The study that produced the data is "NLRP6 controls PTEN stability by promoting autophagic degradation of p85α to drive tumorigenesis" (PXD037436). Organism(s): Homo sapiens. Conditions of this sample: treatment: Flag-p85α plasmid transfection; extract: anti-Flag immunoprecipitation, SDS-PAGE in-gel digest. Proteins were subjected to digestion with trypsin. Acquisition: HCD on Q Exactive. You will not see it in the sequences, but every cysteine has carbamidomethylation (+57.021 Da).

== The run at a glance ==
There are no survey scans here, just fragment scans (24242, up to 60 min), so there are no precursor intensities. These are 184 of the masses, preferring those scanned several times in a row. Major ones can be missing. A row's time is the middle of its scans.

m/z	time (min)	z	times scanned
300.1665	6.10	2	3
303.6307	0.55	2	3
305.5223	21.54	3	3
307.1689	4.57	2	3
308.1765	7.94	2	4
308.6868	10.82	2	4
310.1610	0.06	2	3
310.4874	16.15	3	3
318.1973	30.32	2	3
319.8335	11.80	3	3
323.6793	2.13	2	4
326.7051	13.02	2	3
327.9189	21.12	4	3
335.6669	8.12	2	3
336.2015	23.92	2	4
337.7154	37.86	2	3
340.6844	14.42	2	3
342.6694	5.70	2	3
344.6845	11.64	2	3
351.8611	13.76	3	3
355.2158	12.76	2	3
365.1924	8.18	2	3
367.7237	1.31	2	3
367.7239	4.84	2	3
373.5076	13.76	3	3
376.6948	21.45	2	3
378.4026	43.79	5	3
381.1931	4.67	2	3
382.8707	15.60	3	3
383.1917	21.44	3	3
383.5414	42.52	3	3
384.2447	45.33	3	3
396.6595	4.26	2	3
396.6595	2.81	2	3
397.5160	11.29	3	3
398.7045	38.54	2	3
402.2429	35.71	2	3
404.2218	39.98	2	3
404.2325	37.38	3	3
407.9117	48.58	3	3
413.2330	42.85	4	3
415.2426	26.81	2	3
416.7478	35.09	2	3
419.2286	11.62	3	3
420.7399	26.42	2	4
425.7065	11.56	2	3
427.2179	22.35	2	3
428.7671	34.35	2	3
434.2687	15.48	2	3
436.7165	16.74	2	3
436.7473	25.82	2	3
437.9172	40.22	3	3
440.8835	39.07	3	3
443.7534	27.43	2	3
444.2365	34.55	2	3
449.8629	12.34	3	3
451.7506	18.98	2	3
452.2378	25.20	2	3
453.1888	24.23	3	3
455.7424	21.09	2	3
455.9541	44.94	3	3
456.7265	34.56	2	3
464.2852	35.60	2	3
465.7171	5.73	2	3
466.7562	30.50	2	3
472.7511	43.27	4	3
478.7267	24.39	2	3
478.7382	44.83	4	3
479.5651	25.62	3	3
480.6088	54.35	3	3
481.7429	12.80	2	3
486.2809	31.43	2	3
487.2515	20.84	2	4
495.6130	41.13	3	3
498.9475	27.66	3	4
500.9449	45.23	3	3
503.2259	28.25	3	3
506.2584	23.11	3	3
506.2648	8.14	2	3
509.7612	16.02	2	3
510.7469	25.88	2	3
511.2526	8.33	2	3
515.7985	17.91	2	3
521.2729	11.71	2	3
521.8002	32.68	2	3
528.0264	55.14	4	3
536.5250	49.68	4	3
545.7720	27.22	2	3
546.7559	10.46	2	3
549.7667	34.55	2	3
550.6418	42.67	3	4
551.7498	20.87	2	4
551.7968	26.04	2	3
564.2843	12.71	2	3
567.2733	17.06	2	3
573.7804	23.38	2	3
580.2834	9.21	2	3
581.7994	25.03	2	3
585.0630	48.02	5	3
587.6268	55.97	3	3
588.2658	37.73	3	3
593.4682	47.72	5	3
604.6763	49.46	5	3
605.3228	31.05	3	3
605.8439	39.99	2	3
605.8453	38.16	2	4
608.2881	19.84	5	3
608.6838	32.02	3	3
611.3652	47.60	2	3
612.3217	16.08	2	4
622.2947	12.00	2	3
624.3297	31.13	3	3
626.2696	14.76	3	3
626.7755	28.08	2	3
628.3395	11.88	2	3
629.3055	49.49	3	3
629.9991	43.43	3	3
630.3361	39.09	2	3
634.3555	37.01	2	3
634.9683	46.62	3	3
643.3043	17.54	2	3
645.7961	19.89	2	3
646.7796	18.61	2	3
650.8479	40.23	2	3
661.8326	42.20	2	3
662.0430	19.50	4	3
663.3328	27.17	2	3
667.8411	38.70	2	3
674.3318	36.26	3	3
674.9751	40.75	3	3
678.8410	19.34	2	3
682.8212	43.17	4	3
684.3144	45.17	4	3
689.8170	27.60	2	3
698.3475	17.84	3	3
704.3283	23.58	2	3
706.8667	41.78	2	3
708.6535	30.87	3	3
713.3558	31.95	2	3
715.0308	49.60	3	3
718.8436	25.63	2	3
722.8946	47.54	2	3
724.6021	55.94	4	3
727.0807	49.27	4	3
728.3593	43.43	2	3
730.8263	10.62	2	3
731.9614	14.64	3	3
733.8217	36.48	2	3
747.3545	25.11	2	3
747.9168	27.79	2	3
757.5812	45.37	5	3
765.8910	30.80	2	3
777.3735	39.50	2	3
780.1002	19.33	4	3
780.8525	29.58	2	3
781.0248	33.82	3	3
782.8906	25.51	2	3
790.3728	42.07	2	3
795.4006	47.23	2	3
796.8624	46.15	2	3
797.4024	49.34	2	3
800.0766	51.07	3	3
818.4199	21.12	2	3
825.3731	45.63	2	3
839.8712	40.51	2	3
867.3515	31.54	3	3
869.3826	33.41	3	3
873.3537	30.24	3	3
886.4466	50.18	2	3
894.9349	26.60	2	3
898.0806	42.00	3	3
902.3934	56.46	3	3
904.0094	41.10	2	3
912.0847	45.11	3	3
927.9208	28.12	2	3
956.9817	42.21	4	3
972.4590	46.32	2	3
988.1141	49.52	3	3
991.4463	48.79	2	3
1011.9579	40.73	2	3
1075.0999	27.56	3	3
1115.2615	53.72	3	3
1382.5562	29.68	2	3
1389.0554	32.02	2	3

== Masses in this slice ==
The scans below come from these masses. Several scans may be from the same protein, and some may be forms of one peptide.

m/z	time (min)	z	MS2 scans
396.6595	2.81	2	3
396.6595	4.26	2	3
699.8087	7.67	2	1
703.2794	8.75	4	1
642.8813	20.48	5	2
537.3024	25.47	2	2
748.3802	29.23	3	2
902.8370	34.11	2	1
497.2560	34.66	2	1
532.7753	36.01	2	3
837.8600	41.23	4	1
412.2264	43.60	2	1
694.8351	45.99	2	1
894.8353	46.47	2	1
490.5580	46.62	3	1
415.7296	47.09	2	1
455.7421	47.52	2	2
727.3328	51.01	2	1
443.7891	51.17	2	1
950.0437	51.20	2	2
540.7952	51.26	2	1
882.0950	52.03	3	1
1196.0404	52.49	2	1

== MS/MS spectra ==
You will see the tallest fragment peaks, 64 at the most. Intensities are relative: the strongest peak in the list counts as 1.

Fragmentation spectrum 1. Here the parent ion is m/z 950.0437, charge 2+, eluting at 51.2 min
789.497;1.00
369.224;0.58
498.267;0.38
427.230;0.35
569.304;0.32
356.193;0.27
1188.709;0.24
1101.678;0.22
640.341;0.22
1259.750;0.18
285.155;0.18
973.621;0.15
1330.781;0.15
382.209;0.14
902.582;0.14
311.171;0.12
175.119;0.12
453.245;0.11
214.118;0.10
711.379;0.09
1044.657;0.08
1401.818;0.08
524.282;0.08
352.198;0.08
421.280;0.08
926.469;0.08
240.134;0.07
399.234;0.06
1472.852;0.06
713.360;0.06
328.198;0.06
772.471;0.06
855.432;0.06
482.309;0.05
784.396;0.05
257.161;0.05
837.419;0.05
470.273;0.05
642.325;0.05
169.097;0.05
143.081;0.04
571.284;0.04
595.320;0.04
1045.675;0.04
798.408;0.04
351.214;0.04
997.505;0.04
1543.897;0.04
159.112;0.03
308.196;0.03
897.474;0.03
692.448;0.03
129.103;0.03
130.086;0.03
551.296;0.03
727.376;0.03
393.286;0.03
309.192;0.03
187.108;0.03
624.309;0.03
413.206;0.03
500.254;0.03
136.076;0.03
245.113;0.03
Ions assigned:
175.119  y1
369.224  y3
482.309  y4
692.448  y6
789.497  y7
902.582  y8
973.621  y9
1044.657  y10
1101.678  y11
1188.709  y12
1259.750  y13
1330.781  y14
1401.818  y15
1472.852  y16
1543.897  y17
143.081  b2
214.118  b3
285.155  b4
356.193  b5
427.230  b6
498.267  b7
569.304  b8
640.341  b9
711.379  b10
798.408  b11
855.432  b12
926.469  b13
997.505  b14
351.214  y3-H2O
352.198  y3-NH3
772.471  y7-NH3
551.296  b8-H2O
837.419  b12-H2O
257.161  a4
328.198  a5
399.234  a6
470.273  a7
308.196  int. IPP
421.280  int. IPPL
Best match: AAAAAAAAAASGAAIPPLIPPR
Assignment confidence: near certain
Also possible: none
From: Insulin receptor substrate 4 (IRS4, O14654)

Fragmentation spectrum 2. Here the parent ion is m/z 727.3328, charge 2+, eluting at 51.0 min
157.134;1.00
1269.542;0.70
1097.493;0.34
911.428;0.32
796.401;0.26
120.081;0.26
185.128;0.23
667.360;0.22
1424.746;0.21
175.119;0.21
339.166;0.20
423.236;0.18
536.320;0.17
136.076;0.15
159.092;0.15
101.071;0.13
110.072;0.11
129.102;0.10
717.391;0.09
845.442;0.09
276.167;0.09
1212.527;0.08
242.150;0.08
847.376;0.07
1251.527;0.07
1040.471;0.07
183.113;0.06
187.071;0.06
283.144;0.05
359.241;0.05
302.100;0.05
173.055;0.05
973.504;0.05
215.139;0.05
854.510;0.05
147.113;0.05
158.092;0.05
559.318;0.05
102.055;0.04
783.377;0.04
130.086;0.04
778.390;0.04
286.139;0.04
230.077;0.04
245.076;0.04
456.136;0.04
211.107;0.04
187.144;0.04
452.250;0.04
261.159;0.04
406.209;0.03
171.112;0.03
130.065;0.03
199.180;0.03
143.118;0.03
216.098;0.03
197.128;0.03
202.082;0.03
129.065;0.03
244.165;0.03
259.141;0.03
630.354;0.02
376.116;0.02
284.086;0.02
Ions assigned:
175.119  y1
276.167  y2
423.236  y3
536.320  y4
667.360  y5
796.401  y6
911.428  y7
1040.471  y8
1097.493  y9
1212.527  y10
1269.542  y11
185.128  b2
242.150  b3
158.092  y1-NH3
259.141  y2-NH3
406.209  y3-NH3
778.390  y6-H2O
1251.527  y11-H2O
339.166  b4-H2O
157.134  a2
143.118  int. IG-CO
171.112  int. IG
173.055  int. GD
187.071  int. GE
230.077  int. GDG
245.076  int. ED
261.159  int. LF
284.086  int. DGE-H2O
286.139  int. IGD
302.100  int. DGE
376.116  int. DEM
102.055  E immonium
120.081  F immonium
Best match: AIGDGEDEMLFTR
Assignment confidence: near certain
Also possible: none
From: Insulin receptor substrate 4 (IRS4, O14654)

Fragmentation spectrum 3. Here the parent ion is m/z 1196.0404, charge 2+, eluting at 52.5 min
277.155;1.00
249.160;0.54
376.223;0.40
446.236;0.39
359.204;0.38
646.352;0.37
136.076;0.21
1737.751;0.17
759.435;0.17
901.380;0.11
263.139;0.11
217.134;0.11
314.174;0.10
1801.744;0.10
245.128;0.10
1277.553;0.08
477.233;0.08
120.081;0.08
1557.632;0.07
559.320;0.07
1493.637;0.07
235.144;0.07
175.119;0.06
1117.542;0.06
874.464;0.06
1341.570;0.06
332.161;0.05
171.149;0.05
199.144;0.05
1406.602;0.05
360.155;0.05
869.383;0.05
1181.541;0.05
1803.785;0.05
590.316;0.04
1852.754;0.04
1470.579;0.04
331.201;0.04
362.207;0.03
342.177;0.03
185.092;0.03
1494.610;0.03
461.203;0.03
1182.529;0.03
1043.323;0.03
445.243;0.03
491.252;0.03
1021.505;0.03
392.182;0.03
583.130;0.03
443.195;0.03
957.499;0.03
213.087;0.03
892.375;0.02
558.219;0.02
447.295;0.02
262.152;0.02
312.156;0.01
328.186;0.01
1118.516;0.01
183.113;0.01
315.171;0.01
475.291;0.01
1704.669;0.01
Ions assigned:
175.119  y1
262.152  y2
359.204  y3
446.236  y4
559.320  y5
646.352  y6
759.435  y7
874.464  y8
1021.505  y9
1341.570  y11
1557.632  y13
1801.744  y15
901.380  y15++
277.155  b2
376.223  b3
475.291  b4
590.316  b5
342.177  y3-NH3
957.499  y9-CH4SO
1277.553  y11-CH4SO
1406.602  y12-CH4SO
1493.637  y13-CH4SO
1737.751  y15-CH4SO
869.383  y15-CH4SO++
892.375  y15-H2O++
249.160  a2
447.295  a4
171.149  int. VV-CO
185.092  int. SP
199.144  int. VV
213.087  int. DP
217.134  int. PF-CO
235.144  int. YV-CO
245.128  int. PF
263.139  int. YV
312.156  int. VDP
332.161  int. PFS
360.155  int. DPF
362.207  int. YVV
461.203  int. PFSE
477.233  int. YVVD
583.130  int. CCM(ox)D
120.081  F immonium
136.076  Y immonium
Best match: IYVVDPFSECCM(ox)DISLSPSR
Assignment confidence: near certain
Also possible: none
From: Insulin receptor substrate 4 (IRS4, O14654)

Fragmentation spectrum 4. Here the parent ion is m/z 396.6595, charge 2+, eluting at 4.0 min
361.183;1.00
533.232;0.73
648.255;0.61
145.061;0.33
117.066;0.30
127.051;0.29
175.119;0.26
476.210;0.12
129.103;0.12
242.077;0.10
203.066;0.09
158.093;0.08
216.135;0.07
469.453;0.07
Ions assigned:
175.119  y1
361.183  y3
476.210  y4
533.232  y5
648.255  y6
145.061  b2
158.093  y1-NH3
127.051  b2-H2O
242.077  b3-H2O
117.066  a2
203.066  int. SD
Best match: GSDGDGER
Assignment confidence: near certain
Also possible: none
From: Insulin receptor substrate 4 (IRS4, O14654)

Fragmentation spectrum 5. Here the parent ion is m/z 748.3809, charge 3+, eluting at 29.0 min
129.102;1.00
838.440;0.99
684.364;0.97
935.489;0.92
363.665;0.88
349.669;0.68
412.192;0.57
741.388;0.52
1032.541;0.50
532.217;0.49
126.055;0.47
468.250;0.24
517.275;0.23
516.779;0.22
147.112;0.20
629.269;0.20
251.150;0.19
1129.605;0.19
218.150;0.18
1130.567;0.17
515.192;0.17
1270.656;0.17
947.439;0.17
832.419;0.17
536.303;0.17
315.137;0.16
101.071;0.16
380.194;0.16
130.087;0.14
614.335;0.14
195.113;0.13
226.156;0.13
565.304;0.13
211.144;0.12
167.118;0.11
Ions assigned:
147.112  y1
741.388  y9
838.440  y10
935.489  y11
468.250  y11++
1032.541  y12
516.779  y12++
1129.605  y13
565.304  y13++
532.217  b4
629.269  b5
129.102  y1-H2O
130.087  y1-NH3
515.192  b4-NH3
101.071  a1
167.118  int. PP-CO
195.113  int. PP
380.194  int. PPAGG
517.275  int. PPPPAG
Best match: QQQM(ox)PPPPPPPPPPPPAGGTGGK
Assignment confidence: very likely
Also possible: none
From: Insulin receptor substrate 4 (IRS4, O14654)

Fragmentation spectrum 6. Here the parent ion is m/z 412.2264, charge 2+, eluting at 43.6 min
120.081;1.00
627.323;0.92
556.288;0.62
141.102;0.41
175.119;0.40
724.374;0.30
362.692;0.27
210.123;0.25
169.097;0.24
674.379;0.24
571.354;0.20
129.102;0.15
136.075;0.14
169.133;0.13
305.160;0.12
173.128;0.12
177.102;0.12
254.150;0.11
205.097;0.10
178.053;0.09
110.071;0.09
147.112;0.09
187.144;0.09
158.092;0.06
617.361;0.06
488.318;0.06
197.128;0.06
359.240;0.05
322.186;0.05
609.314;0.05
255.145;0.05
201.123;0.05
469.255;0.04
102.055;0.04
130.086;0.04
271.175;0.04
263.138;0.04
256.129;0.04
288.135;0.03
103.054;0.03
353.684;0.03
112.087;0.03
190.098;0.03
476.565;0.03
Ions assigned:
175.119  y1
322.186  y2
469.255  y3
556.288  y4
627.323  y5
724.374  y6
362.692  y6++
197.128  b2
158.092  y1-NH3
305.160  y2-NH3
609.314  y5-H2O
353.684  y6-H2O++
169.133  a2
141.102  int. PA-CO
169.097  int. PA
256.129  int. PAS
112.087  R-NH3 immonium
120.081  F immonium
Best match: VPASFFR
Assignment confidence: near certain
Also possible: none
From: Insulin receptor substrate 4 (IRS4, O14654)

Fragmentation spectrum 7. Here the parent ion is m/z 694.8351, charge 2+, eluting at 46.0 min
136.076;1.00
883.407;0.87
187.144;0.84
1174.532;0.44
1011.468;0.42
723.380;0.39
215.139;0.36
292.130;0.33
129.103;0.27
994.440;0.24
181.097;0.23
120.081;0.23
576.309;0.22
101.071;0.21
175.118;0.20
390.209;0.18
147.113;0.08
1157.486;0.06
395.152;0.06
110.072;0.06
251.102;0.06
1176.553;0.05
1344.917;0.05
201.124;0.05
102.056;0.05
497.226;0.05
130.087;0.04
Ions assigned:
175.118  y1
390.209  y3
576.309  y5
723.380  y6
883.407  y7
1011.468  y8
1174.532  y9
215.139  b2
994.440  y8-NH3
187.144  a2
292.130  int. YQ
101.071  Q immonium
120.081  F immonium
136.076  Y immonium
Best match: TLYQCFSVSQR
Assignment confidence: near certain
Also possible: none
From: Insulin receptor substrate 4 (IRS4, O14654)

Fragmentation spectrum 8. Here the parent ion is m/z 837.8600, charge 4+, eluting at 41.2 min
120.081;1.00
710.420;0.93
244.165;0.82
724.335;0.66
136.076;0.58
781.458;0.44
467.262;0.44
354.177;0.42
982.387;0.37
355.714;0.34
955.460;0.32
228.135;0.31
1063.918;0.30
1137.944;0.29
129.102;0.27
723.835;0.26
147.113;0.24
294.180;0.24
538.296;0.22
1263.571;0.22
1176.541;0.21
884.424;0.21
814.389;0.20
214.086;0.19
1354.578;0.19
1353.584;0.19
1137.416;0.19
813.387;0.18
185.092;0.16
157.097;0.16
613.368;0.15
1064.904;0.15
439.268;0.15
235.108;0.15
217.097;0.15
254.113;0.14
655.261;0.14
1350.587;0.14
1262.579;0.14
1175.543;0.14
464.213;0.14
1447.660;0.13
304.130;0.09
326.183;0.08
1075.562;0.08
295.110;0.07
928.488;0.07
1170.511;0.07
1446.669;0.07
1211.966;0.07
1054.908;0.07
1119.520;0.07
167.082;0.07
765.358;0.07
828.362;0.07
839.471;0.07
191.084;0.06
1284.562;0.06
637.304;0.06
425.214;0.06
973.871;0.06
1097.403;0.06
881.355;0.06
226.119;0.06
Ions assigned:
147.113  y1
244.165  y2
613.368  y7
710.420  y8
355.714  y8++
781.458  y9
928.488  y10
1075.562  y11
881.355  b16++
982.387  b18++
655.261  b18+++
1063.918  b19++
129.102  y1-H2O
973.871  b18-NH3++
1054.908  b19-H2O++
226.119  int. APG
295.110  int. M(ox)F
354.177  int. PGAGA
467.262  int. PGAGAI
120.081  F immonium
136.076  Y immonium
Best match: APDTNKEDDSKDNDSESDYM(ox)FM(ox)APGAGAIPK
Assignment confidence: very likely
Also possible: none
From: Insulin receptor substrate 4 (IRS4, O14654)

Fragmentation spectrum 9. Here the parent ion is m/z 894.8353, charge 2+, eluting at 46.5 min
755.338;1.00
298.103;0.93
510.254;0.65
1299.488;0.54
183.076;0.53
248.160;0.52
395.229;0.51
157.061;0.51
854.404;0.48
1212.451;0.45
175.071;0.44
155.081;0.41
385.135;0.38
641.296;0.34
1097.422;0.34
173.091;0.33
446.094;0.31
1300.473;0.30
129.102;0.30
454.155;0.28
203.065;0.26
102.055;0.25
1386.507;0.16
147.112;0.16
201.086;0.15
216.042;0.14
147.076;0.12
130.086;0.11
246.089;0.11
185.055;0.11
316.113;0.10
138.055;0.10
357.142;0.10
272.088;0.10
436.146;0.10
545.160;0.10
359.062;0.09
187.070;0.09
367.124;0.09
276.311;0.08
Ions assigned:
147.112  y1
248.160  y2
395.229  y3
510.254  y4
641.296  y5
755.338  y6
854.404  y7
1097.422  y8
1212.451  y9
1299.488  y10
1386.507  y11
201.086  b2
316.113  b3
129.102  y1-H2O
130.086  y1-NH3
183.076  b2-H2O
298.103  b3-H2O
385.135  b4-H2O
102.055  a1
173.091  a2
147.076  int. SS-CO
157.061  int. SS-H2O
175.071  int. SS
185.055  int. DS-H2O
187.070  int. AD
203.065  int. DS
246.089  int. NM
359.062  int. DY(ph)
446.094  int. SDY(ph)
545.160  int. SDY(ph)V
216.042  Y(ph) immonium
Best match: EADSSSDY(ph)VNMDFTK
Assignment confidence: near certain
Also possible: none
From: Insulin receptor substrate 4 (IRS4, O14654)

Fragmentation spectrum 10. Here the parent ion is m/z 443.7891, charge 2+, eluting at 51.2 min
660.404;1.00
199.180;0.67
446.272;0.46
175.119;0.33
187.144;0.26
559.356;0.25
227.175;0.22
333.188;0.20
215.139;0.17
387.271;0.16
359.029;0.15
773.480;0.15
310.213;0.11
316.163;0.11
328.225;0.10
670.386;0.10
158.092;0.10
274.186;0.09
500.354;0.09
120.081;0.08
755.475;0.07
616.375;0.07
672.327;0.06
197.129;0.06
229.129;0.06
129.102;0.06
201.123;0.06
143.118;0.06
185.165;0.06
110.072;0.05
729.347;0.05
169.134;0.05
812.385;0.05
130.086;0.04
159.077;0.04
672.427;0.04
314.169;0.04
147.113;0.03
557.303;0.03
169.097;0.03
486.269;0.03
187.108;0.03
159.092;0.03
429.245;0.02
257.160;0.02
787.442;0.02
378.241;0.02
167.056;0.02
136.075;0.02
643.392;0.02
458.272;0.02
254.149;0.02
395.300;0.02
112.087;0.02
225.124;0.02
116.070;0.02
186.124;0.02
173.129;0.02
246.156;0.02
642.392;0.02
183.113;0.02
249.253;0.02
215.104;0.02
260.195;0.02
Ions assigned:
175.119  y1
246.156  y2
333.188  y3
446.272  y4
559.356  y5
660.404  y6
227.175  b2
328.225  b3
158.092  y1-NH3
229.129  y2-NH3
316.163  y3-NH3
429.245  y4-NH3
642.392  y6-H2O
755.475  y7-H2O
378.241  y7-H2O++
310.213  b3-H2O
199.180  a2
159.077  int. SA
173.129  int. LS-CO
183.113  int. LS-H2O
187.144  int. LT-CO
197.129  int. LT-H2O
201.123  int. LS
215.139  int. LT
112.087  R-NH3 immonium
Best match: LLTLLSAR
Assignment confidence: near certain
Also possible: none
From: Insulin receptor substrate 4 (IRS4, O14654)

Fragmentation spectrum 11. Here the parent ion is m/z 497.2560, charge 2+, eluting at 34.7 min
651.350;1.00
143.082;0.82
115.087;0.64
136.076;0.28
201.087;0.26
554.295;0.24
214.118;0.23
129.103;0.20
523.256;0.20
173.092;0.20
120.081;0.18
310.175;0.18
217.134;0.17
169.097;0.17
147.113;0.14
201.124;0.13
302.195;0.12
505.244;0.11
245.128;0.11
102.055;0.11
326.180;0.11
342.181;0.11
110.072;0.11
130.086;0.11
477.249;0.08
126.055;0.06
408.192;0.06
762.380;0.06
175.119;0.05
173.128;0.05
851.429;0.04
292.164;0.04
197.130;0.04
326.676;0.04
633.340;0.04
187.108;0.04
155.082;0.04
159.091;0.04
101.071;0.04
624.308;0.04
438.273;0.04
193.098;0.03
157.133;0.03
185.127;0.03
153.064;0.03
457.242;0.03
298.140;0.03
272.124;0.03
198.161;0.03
Ions assigned:
147.113  y1
310.175  y2
457.242  y3
554.295  y4
651.350  y5
326.180  y5++
851.429  y7
143.082  b2
214.118  b3
129.103  y1-H2O
130.086  y1-NH3
292.164  y2-H2O
762.380  y6-H2O
115.087  a2
173.092  int. AE-CO
201.087  int. AE
217.134  int. PF-CO
245.128  int. PF
272.124  int. AAE
298.140  int. AEP
342.181  int. PPF
408.192  int. PFY
505.244  int. PPFY
102.055  E immonium
120.081  F immonium
136.076  Y immonium
Best match: AAAEPPFYK
Assignment confidence: near certain
Also possible: none
From: Insulin receptor substrate 4 (IRS4, O14654)

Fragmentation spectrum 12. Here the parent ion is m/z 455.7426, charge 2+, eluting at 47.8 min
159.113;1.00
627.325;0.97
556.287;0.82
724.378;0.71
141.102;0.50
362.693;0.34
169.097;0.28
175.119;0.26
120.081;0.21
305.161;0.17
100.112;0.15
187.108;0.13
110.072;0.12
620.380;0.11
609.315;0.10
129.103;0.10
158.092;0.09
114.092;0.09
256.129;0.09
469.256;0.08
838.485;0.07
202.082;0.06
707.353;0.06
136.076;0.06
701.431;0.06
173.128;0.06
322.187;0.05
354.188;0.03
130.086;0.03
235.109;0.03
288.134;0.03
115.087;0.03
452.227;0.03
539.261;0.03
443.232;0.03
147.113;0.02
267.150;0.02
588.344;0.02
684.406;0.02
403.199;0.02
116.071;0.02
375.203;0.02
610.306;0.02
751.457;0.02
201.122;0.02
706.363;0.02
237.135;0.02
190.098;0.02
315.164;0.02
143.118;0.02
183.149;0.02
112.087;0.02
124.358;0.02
Against scan 6, the neutral mass is about 87.03 Da heavier. Shared peaks include scan 6's y1, y2, y3, y4, y5, y6 and y6++.
Ions assigned:
175.119  y1
322.187  y2
469.256  y3
556.287  y4
627.325  y5
724.378  y6
362.693  y6++
187.108  b2
158.092  y1-NH3
305.161  y2-NH3
452.227  y3-NH3
539.261  y4-NH3
609.315  y5-H2O
706.363  y6-H2O
707.353  y6-NH3
169.097  b2-H2O
159.113  a2
235.109  int. SF
256.129  int. PAS
403.199  int. PASF
112.087  R-NH3 immonium
120.081  F immonium
Best match: SVPASFFR
Assignment confidence: near certain
Also possible: none
From: Insulin receptor substrate 4 (IRS4, O14654)

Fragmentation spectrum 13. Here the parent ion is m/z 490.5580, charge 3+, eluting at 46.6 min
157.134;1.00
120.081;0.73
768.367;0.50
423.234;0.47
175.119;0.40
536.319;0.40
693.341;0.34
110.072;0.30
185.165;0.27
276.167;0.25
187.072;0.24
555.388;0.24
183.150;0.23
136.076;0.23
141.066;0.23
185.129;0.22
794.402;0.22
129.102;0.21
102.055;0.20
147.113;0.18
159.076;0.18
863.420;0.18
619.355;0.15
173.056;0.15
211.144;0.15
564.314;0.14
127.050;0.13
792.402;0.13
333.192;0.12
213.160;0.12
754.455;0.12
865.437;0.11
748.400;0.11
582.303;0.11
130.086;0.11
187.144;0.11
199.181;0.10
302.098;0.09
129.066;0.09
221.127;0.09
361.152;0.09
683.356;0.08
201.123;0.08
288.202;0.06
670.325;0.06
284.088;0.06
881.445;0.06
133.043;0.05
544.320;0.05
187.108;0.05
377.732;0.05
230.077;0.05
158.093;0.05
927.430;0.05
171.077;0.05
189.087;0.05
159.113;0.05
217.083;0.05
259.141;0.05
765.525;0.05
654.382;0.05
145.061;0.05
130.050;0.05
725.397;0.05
Compared with scan 2, this peptide measures about 16.00 Da heavier. Shared peaks include that scan's b2, y1, y2, y3 and y4. Shifted by that mass: scan 2's y5 to 683.356, y7 to 927.430.
Ions assigned:
175.119  y1
276.167  y2
423.234  y3
536.319  y4
683.356  y5
927.430  y7
185.129  b2
158.093  y1-NH3
259.141  y2-NH3
619.355  y5-CH4SO
748.400  y6-CH4SO
157.134  a2
230.077  int. GDG
284.088  int. DGE-H2O
302.098  int. DGE
102.055  E immonium
120.081  F immonium
Best match: AIGDGEDEM(ox)LFTR
Assignment confidence: near certain
Also possible: none
From: Insulin receptor substrate 4 (IRS4, O14654)

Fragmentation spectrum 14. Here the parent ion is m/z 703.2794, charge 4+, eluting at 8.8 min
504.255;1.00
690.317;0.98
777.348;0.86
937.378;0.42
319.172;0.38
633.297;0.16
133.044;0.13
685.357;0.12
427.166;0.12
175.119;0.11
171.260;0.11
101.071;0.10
Ions assigned:
175.119  y1
319.172  y3
504.255  y5
633.297  y6
690.317  y7
777.348  y8
937.378  y9
101.071  Q immonium
133.044  C(cam) immonium
Best match: GSGGGQGSN(deam)GQGSSSHSSGGNQCSGEGQGSR
Assignment confidence: toss-up
Also possible: GSGGGQGSNGQGSSSHSSGGN(deam)QCSGEGQGSR, long shot
From: Insulin receptor substrate 4 (IRS4, O14654), if the peptide is right

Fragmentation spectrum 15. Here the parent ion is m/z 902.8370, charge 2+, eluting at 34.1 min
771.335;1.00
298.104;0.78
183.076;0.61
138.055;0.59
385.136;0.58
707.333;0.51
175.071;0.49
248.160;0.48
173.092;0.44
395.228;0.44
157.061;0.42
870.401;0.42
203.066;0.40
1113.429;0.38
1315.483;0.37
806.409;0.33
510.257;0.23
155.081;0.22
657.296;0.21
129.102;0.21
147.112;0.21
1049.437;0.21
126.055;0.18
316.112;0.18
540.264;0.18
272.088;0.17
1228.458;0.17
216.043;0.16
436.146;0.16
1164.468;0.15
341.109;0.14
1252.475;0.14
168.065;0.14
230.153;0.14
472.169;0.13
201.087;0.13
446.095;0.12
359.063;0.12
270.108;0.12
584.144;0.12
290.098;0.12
Relative to scan 9, the neutral mass is about 16.00 Da heavier. The peaks in common include scan 9's b2, b3, y1, y2, y3 and y4. Moved by the same mass: that scan's y5 to 657.296, y6 to 771.335, y7 to 870.401, y8 to 1113.429, y9 to 1228.458.
Ions assigned:
147.112  y1
248.160  y2
395.228  y3
510.257  y4
657.296  y5
771.335  y6
870.401  y7
1113.429  y8
1228.458  y9
1315.483  y10
201.087  b2
316.112  b3
129.102  y1-H2O
230.153  y2-H2O
707.333  y6-CH4SO
1049.437  y8-CH4SO
183.076  b2-H2O
298.104  b3-H2O
385.136  b4-H2O
472.169  b5-H2O
173.092  a2
157.061  int. SS-H2O
175.071  int. SS
203.066  int. DS
272.088  int. DSS-H2O
290.098  int. DSS
359.063  int. DY(ph)
446.095  int. SDY(ph)
216.043  Y(ph) immonium
Best match: EADSSSDY(ph)VNM(ox)DFTK
Assignment confidence: near certain
Also possible: none
From: Insulin receptor substrate 4 (IRS4, O14654)

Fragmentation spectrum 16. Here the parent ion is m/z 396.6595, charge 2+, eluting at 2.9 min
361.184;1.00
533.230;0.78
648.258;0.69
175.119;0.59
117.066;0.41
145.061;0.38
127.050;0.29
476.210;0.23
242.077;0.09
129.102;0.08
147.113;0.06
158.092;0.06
The same precursor as scan 4. Recurring here: scan 4's b2, y1, y3, y4, y5 and y6.
Ions assigned:
175.119  y1
361.184  y3
476.210  y4
533.230  y5
648.258  y6
145.061  b2
158.092  y1-NH3
127.050  b2-H2O
242.077  b3-H2O
117.066  a2
Best match: GSDGDGER
Assignment confidence: near certain
Also possible: none
From: Insulin receptor substrate 4 (IRS4, O14654)

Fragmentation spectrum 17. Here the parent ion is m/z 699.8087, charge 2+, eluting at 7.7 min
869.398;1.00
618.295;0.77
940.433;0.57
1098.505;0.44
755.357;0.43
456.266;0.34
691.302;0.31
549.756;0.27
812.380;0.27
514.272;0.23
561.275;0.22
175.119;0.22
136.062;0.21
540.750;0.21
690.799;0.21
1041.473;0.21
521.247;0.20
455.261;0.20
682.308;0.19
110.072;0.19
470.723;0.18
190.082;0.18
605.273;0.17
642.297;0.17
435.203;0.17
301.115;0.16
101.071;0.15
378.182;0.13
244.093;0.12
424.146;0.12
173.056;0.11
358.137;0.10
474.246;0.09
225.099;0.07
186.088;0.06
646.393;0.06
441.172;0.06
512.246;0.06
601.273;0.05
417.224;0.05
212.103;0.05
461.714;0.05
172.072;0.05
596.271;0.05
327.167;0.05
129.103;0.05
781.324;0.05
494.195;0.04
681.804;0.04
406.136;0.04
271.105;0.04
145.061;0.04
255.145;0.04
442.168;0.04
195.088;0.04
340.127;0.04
Ions assigned:
175.119  y1
417.224  y4
474.246  y5
561.275  y6
618.295  y7
755.357  y8
378.182  y8++
812.380  y9
869.398  y10
435.203  y10++
940.433  y11
470.723  y11++
1041.473  y12
521.247  y12++
1098.505  y13
549.756  y13++
642.297  y15++
173.056  b2
301.115  b3
358.137  b4
781.324  b9
601.273  y7-NH3
461.714  y11-H2O++
512.246  y12-H2O++
540.750  y13-H2O++
605.273  y14-NH3++
340.127  b4-H2O
441.172  b5-H2O
145.061  a2
690.799  prec-H2O++
691.302  prec-NH3++
172.072  int. GGG
186.088  int. GQ
195.088  int. GH
101.071  Q immonium
110.072  H immonium
Best match: DGQGTAGGHGSGGGQR
Assignment confidence: near certain
Also possible: none
From: Insulin receptor substrate 4 (IRS4, O14654)

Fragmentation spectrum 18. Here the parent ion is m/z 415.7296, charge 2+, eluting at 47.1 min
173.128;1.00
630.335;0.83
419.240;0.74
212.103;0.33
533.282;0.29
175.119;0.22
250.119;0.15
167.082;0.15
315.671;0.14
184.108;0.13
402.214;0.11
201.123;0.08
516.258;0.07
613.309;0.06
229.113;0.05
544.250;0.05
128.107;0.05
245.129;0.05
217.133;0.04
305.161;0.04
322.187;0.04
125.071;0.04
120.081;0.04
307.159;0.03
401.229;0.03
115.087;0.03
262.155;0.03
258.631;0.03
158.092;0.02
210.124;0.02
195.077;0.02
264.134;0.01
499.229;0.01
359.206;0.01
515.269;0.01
Ions assigned:
175.119  y1
322.187  y2
419.240  y3
533.282  y4
630.335  y5
315.671  y5++
201.123  b2
158.092  y1-NH3
305.161  y2-NH3
401.229  y3-H2O
402.214  y3-NH3
515.269  y4-H2O
516.258  y4-NH3
258.631  y4-NH3++
613.309  y5-NH3
307.159  y5-NH3++
173.128  a2
184.108  int. PN-CO
212.103  int. PN
217.133  int. PF-CO
245.129  int. PF
120.081  F immonium
Best match: SLPNPFR
Assignment confidence: near certain
Also possible: none
From: Insulin receptor substrate 4 (IRS4, O14654)

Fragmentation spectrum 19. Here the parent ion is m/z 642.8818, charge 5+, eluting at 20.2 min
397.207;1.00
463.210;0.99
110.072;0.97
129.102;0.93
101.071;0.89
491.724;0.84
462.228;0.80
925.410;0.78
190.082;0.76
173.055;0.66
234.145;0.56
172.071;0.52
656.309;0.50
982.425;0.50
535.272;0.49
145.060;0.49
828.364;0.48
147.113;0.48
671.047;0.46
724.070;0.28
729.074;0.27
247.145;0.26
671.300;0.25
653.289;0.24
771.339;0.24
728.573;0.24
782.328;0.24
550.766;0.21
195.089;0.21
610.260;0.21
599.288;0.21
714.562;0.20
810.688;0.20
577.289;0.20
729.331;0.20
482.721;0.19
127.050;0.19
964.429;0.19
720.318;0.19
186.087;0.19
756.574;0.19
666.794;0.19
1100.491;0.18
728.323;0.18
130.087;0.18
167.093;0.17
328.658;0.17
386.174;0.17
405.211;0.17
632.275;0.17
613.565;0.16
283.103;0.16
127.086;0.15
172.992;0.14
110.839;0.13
Ions assigned:
147.113  y1
405.211  y5
462.228  y6
599.288  y7
656.309  y8
328.658  y8++
771.339  y9
386.174  y9++
828.364  y10
925.410  y11
463.210  y11++
982.425  y12
491.724  y12++
810.688  y30+++
173.055  b2
129.102  y1-H2O
130.087  y1-NH3
964.429  y12-H2O
482.721  y12-H2O++
632.275  y16-H2O++
283.103  b3-H2O
145.060  a2
167.093  int. GH-CO
172.071  int. GGG
186.087  int. GQ
195.089  int. GH
101.071  Q immonium
110.072  H immonium
Best match: DGQGTAGGHGSGGGQRPGGGHGSGGGQGPGDGHGSGGGK
Assignment confidence: very likely
Also possible: none
From: Insulin receptor substrate 4 (IRS4, O14654)

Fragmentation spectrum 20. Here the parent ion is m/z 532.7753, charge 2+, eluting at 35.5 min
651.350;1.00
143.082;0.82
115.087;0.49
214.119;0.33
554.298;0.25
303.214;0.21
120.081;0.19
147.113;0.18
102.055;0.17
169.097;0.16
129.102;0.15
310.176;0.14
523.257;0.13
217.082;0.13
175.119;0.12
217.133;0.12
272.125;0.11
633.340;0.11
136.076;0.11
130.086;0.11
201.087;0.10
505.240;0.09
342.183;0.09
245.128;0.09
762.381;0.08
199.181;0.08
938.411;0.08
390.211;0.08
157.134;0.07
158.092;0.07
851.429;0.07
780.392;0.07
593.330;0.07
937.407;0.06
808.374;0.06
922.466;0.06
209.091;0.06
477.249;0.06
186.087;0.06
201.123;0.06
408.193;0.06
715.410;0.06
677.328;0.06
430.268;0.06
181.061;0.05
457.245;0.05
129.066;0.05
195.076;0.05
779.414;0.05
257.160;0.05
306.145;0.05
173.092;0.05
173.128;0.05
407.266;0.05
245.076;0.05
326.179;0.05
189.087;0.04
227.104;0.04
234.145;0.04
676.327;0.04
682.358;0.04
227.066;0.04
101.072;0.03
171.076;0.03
Relative to scan 11, this peptide measures about 71.04 Da heavier. Shared peaks include scan 11's b3, y1, y2, y3, y4, y5, y5++ and y7.
Ions assigned:
147.113  y1
310.176  y2
457.245  y3
554.298  y4
651.350  y5
326.179  y5++
780.392  y6
851.429  y7
922.466  y8
143.082  b2
214.119  b3
129.102  y1-H2O
130.086  y1-NH3
762.381  y6-H2O
115.087  a2
173.092  int. AE-CO
201.087  int. AE
209.091  int. EP-H2O
217.133  int. PF-CO
227.104  int. EP
245.128  int. PF
272.125  int. AAE
342.183  int. PPF
408.193  int. PFY
102.055  E immonium
120.081  F immonium
136.076  Y immonium
Best match: AAAAEPPFYK
Assignment confidence: near certain
Also possible: none
From: Insulin receptor substrate 4 (IRS4, O14654)

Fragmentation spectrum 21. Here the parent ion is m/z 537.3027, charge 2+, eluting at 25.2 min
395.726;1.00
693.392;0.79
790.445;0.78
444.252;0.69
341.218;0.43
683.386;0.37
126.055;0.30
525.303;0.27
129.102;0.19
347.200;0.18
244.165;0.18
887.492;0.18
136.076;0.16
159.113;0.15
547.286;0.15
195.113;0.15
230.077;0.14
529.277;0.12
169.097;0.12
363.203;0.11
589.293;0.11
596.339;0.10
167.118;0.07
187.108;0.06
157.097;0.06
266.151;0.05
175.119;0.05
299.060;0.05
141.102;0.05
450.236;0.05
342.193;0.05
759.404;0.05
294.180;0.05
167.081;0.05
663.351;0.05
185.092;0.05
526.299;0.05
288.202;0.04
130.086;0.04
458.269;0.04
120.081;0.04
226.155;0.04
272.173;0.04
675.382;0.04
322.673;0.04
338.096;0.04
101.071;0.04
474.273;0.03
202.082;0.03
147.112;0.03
Ions assigned:
147.112  y1
244.165  y2
341.218  y3
525.303  y5
596.339  y6
693.392  y7
347.200  y7++
790.445  y8
395.726  y8++
887.492  y9
444.252  y9++
187.108  b2
129.102  y1-H2O
130.086  y1-NH3
226.155  y2-H2O
675.382  y7-H2O
169.097  b2-H2O
266.151  b3-H2O
363.203  b4-H2O
159.113  a2
157.097  int. SP-CO
167.081  int. SP-H2O
167.118  int. PP-CO
185.092  int. SP
195.113  int. PP
450.236  int. PPAPS
547.286  int. PPPAPS
Best match: VSPPPAPSPPK
Assignment confidence: near certain
Also possible: none
From: Insulin receptor substrate 4 (IRS4, O14654)

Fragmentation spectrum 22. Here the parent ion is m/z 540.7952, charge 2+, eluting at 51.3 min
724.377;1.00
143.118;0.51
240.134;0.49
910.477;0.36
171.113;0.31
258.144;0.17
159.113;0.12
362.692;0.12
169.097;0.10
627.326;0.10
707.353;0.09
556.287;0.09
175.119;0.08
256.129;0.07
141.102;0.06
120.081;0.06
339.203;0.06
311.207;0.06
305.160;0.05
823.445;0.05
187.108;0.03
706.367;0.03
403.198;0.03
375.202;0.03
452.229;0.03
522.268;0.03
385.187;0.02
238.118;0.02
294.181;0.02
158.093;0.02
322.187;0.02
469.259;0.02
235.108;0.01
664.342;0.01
Against scan 12, the neutral mass is about 170.11 Da heavier. Shared peaks include that scan's y1, y2, y3, y4, y5, y6 and y6++.
Ions assigned:
175.119  y1
322.187  y2
469.259  y3
556.287  y4
627.326  y5
724.377  y6
362.692  y6++
823.445  y7
910.477  y8
171.113  b2
258.144  b3
158.093  y1-NH3
305.160  y2-NH3
452.229  y3-NH3
706.367  y6-H2O
707.353  y6-NH3
240.134  b3-H2O
339.203  b4-H2O
143.118  a2
141.102  int. PA-CO
159.113  int. VS-CO
169.097  int. PA
187.108  int. VS
235.108  int. SF
238.118  int. PAS-H2O
256.129  int. PAS
403.198  int. PASF
120.081  F immonium
Best match: AVSVPASFFR
Assignment confidence: near certain
Also possible: none
From: Insulin receptor substrate 4 (IRS4, O14654)

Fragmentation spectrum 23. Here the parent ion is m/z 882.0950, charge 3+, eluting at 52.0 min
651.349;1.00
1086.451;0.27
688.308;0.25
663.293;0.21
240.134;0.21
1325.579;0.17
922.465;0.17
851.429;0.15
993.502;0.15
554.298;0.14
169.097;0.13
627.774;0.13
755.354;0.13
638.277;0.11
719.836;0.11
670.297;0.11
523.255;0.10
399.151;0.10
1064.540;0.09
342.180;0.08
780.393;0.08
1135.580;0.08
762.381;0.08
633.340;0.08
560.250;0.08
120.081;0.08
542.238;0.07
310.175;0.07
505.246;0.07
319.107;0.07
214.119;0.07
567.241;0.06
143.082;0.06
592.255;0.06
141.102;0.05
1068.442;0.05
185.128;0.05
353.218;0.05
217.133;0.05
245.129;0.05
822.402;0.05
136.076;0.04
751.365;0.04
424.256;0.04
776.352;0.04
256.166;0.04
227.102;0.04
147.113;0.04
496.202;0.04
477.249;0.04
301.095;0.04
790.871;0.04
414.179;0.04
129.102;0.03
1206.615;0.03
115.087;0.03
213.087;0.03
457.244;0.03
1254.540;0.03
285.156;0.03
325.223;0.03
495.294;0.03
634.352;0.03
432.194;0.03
Relative to scan 20, this peptide measures about 1579.73 Da heavier. The peaks in common include scan 20's y1, y2, y3, y4, y5, y6, y7 and y8.
Ions assigned:
147.113  y1
310.175  y2
457.244  y3
554.298  y4
651.349  y5
780.393  y6
851.429  y7
922.465  y8
993.502  y9
1064.540  y10
1135.580  y11
1206.615  y12
319.107  b3
432.194  b4
560.250  b6
688.308  b7
1086.451  b11
1254.540  b13
1325.579  b14
129.102  y1-H2O
762.381  y6-H2O
301.095  b3-H2O
414.179  b4-H2O
542.238  b6-H2O
670.297  b7-H2O
1068.442  b11-H2O
115.087  int. AA-CO
141.102  int. PA-CO
143.082  int. AA
169.097  int. PA
185.128  int. AL
213.087  int. PD
214.119  int. AAA
217.133  int. PF-CO
227.102  int. EP
240.134  int. PAA
245.129  int. PF
256.166  int. AAL
285.156  int. AAAA
342.180  int. PPF
353.218  int. PAAL
399.151  int. PDGE
424.256  int. PAALA
495.294  int. PAALAA
496.202  int. PDGEP
505.246  int. PPFY
567.241  int. PDGEPA
120.081  F immonium
136.076  Y immonium
Best match: CGTLGAQPDGEPAALAAAAAAEPPFYK
Assignment confidence: near certain
Also possible: none
From: Insulin receptor substrate 4 (IRS4, O14654)

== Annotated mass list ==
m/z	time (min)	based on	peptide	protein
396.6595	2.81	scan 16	GSDGDGER	IRS4
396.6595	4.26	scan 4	GSDGDGER	IRS4
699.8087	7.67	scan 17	DGQGTAGGHGSGGGQR	IRS4
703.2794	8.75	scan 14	GSGGGQGSN(deam)GQGSSSHSSGGNQCSGEGQGSR (only a guess)	IRS4, if the peptide is right
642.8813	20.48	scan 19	DGQGTAGGHGSGGGQRPGGGHGSGGGQGPGDGHGSGGGK	IRS4
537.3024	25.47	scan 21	VSPPPAPSPPK	IRS4
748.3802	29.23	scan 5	QQQM(ox)PPPPPPPPPPPPAGGTGGK	IRS4
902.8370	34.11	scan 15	EADSSSDY(ph)VNM(ox)DFTK	IRS4
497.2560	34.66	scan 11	AAAEPPFYK	IRS4
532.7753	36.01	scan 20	AAAAEPPFYK	IRS4
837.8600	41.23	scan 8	APDTNKEDDSKDNDSESDYM(ox)FM(ox)APGAGAIPK	IRS4
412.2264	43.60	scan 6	VPASFFR	IRS4
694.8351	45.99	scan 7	TLYQCFSVSQR	IRS4
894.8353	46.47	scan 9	EADSSSDY(ph)VNMDFTK	IRS4
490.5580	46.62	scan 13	AIGDGEDEM(ox)LFTR	IRS4
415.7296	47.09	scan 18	SLPNPFR	IRS4
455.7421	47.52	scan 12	SVPASFFR	IRS4
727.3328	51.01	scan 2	AIGDGEDEMLFTR	IRS4
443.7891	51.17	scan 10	LLTLLSAR	IRS4
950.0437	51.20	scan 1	AAAAAAAAAASGAAIPPLIPPR	IRS4
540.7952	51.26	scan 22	AVSVPASFFR	IRS4
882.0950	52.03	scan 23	CGTLGAQPDGEPAALAAAAAAEPPFYK	IRS4
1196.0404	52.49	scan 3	IYVVDPFSECCM(ox)DISLSPSR	IRS4

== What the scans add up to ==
- Scans 1, 2, 3, 4, 5, 6, 7, 8, 9, 10, 11, 12, 13, 15, 16, 17, 18, 19, 20, 21, 22 and 23: 19 peptides of Insulin receptor substrate 4 (IRS4, O14654). These scans cover residues 124-145, 149-159, 206-232, 351-358, 385-397, 425-434, 548-586, 599-606, 624-646, 750-791, 810-816, 914-928 and 1045-1064 of its 1257 residues. Scan 14 may belong here too.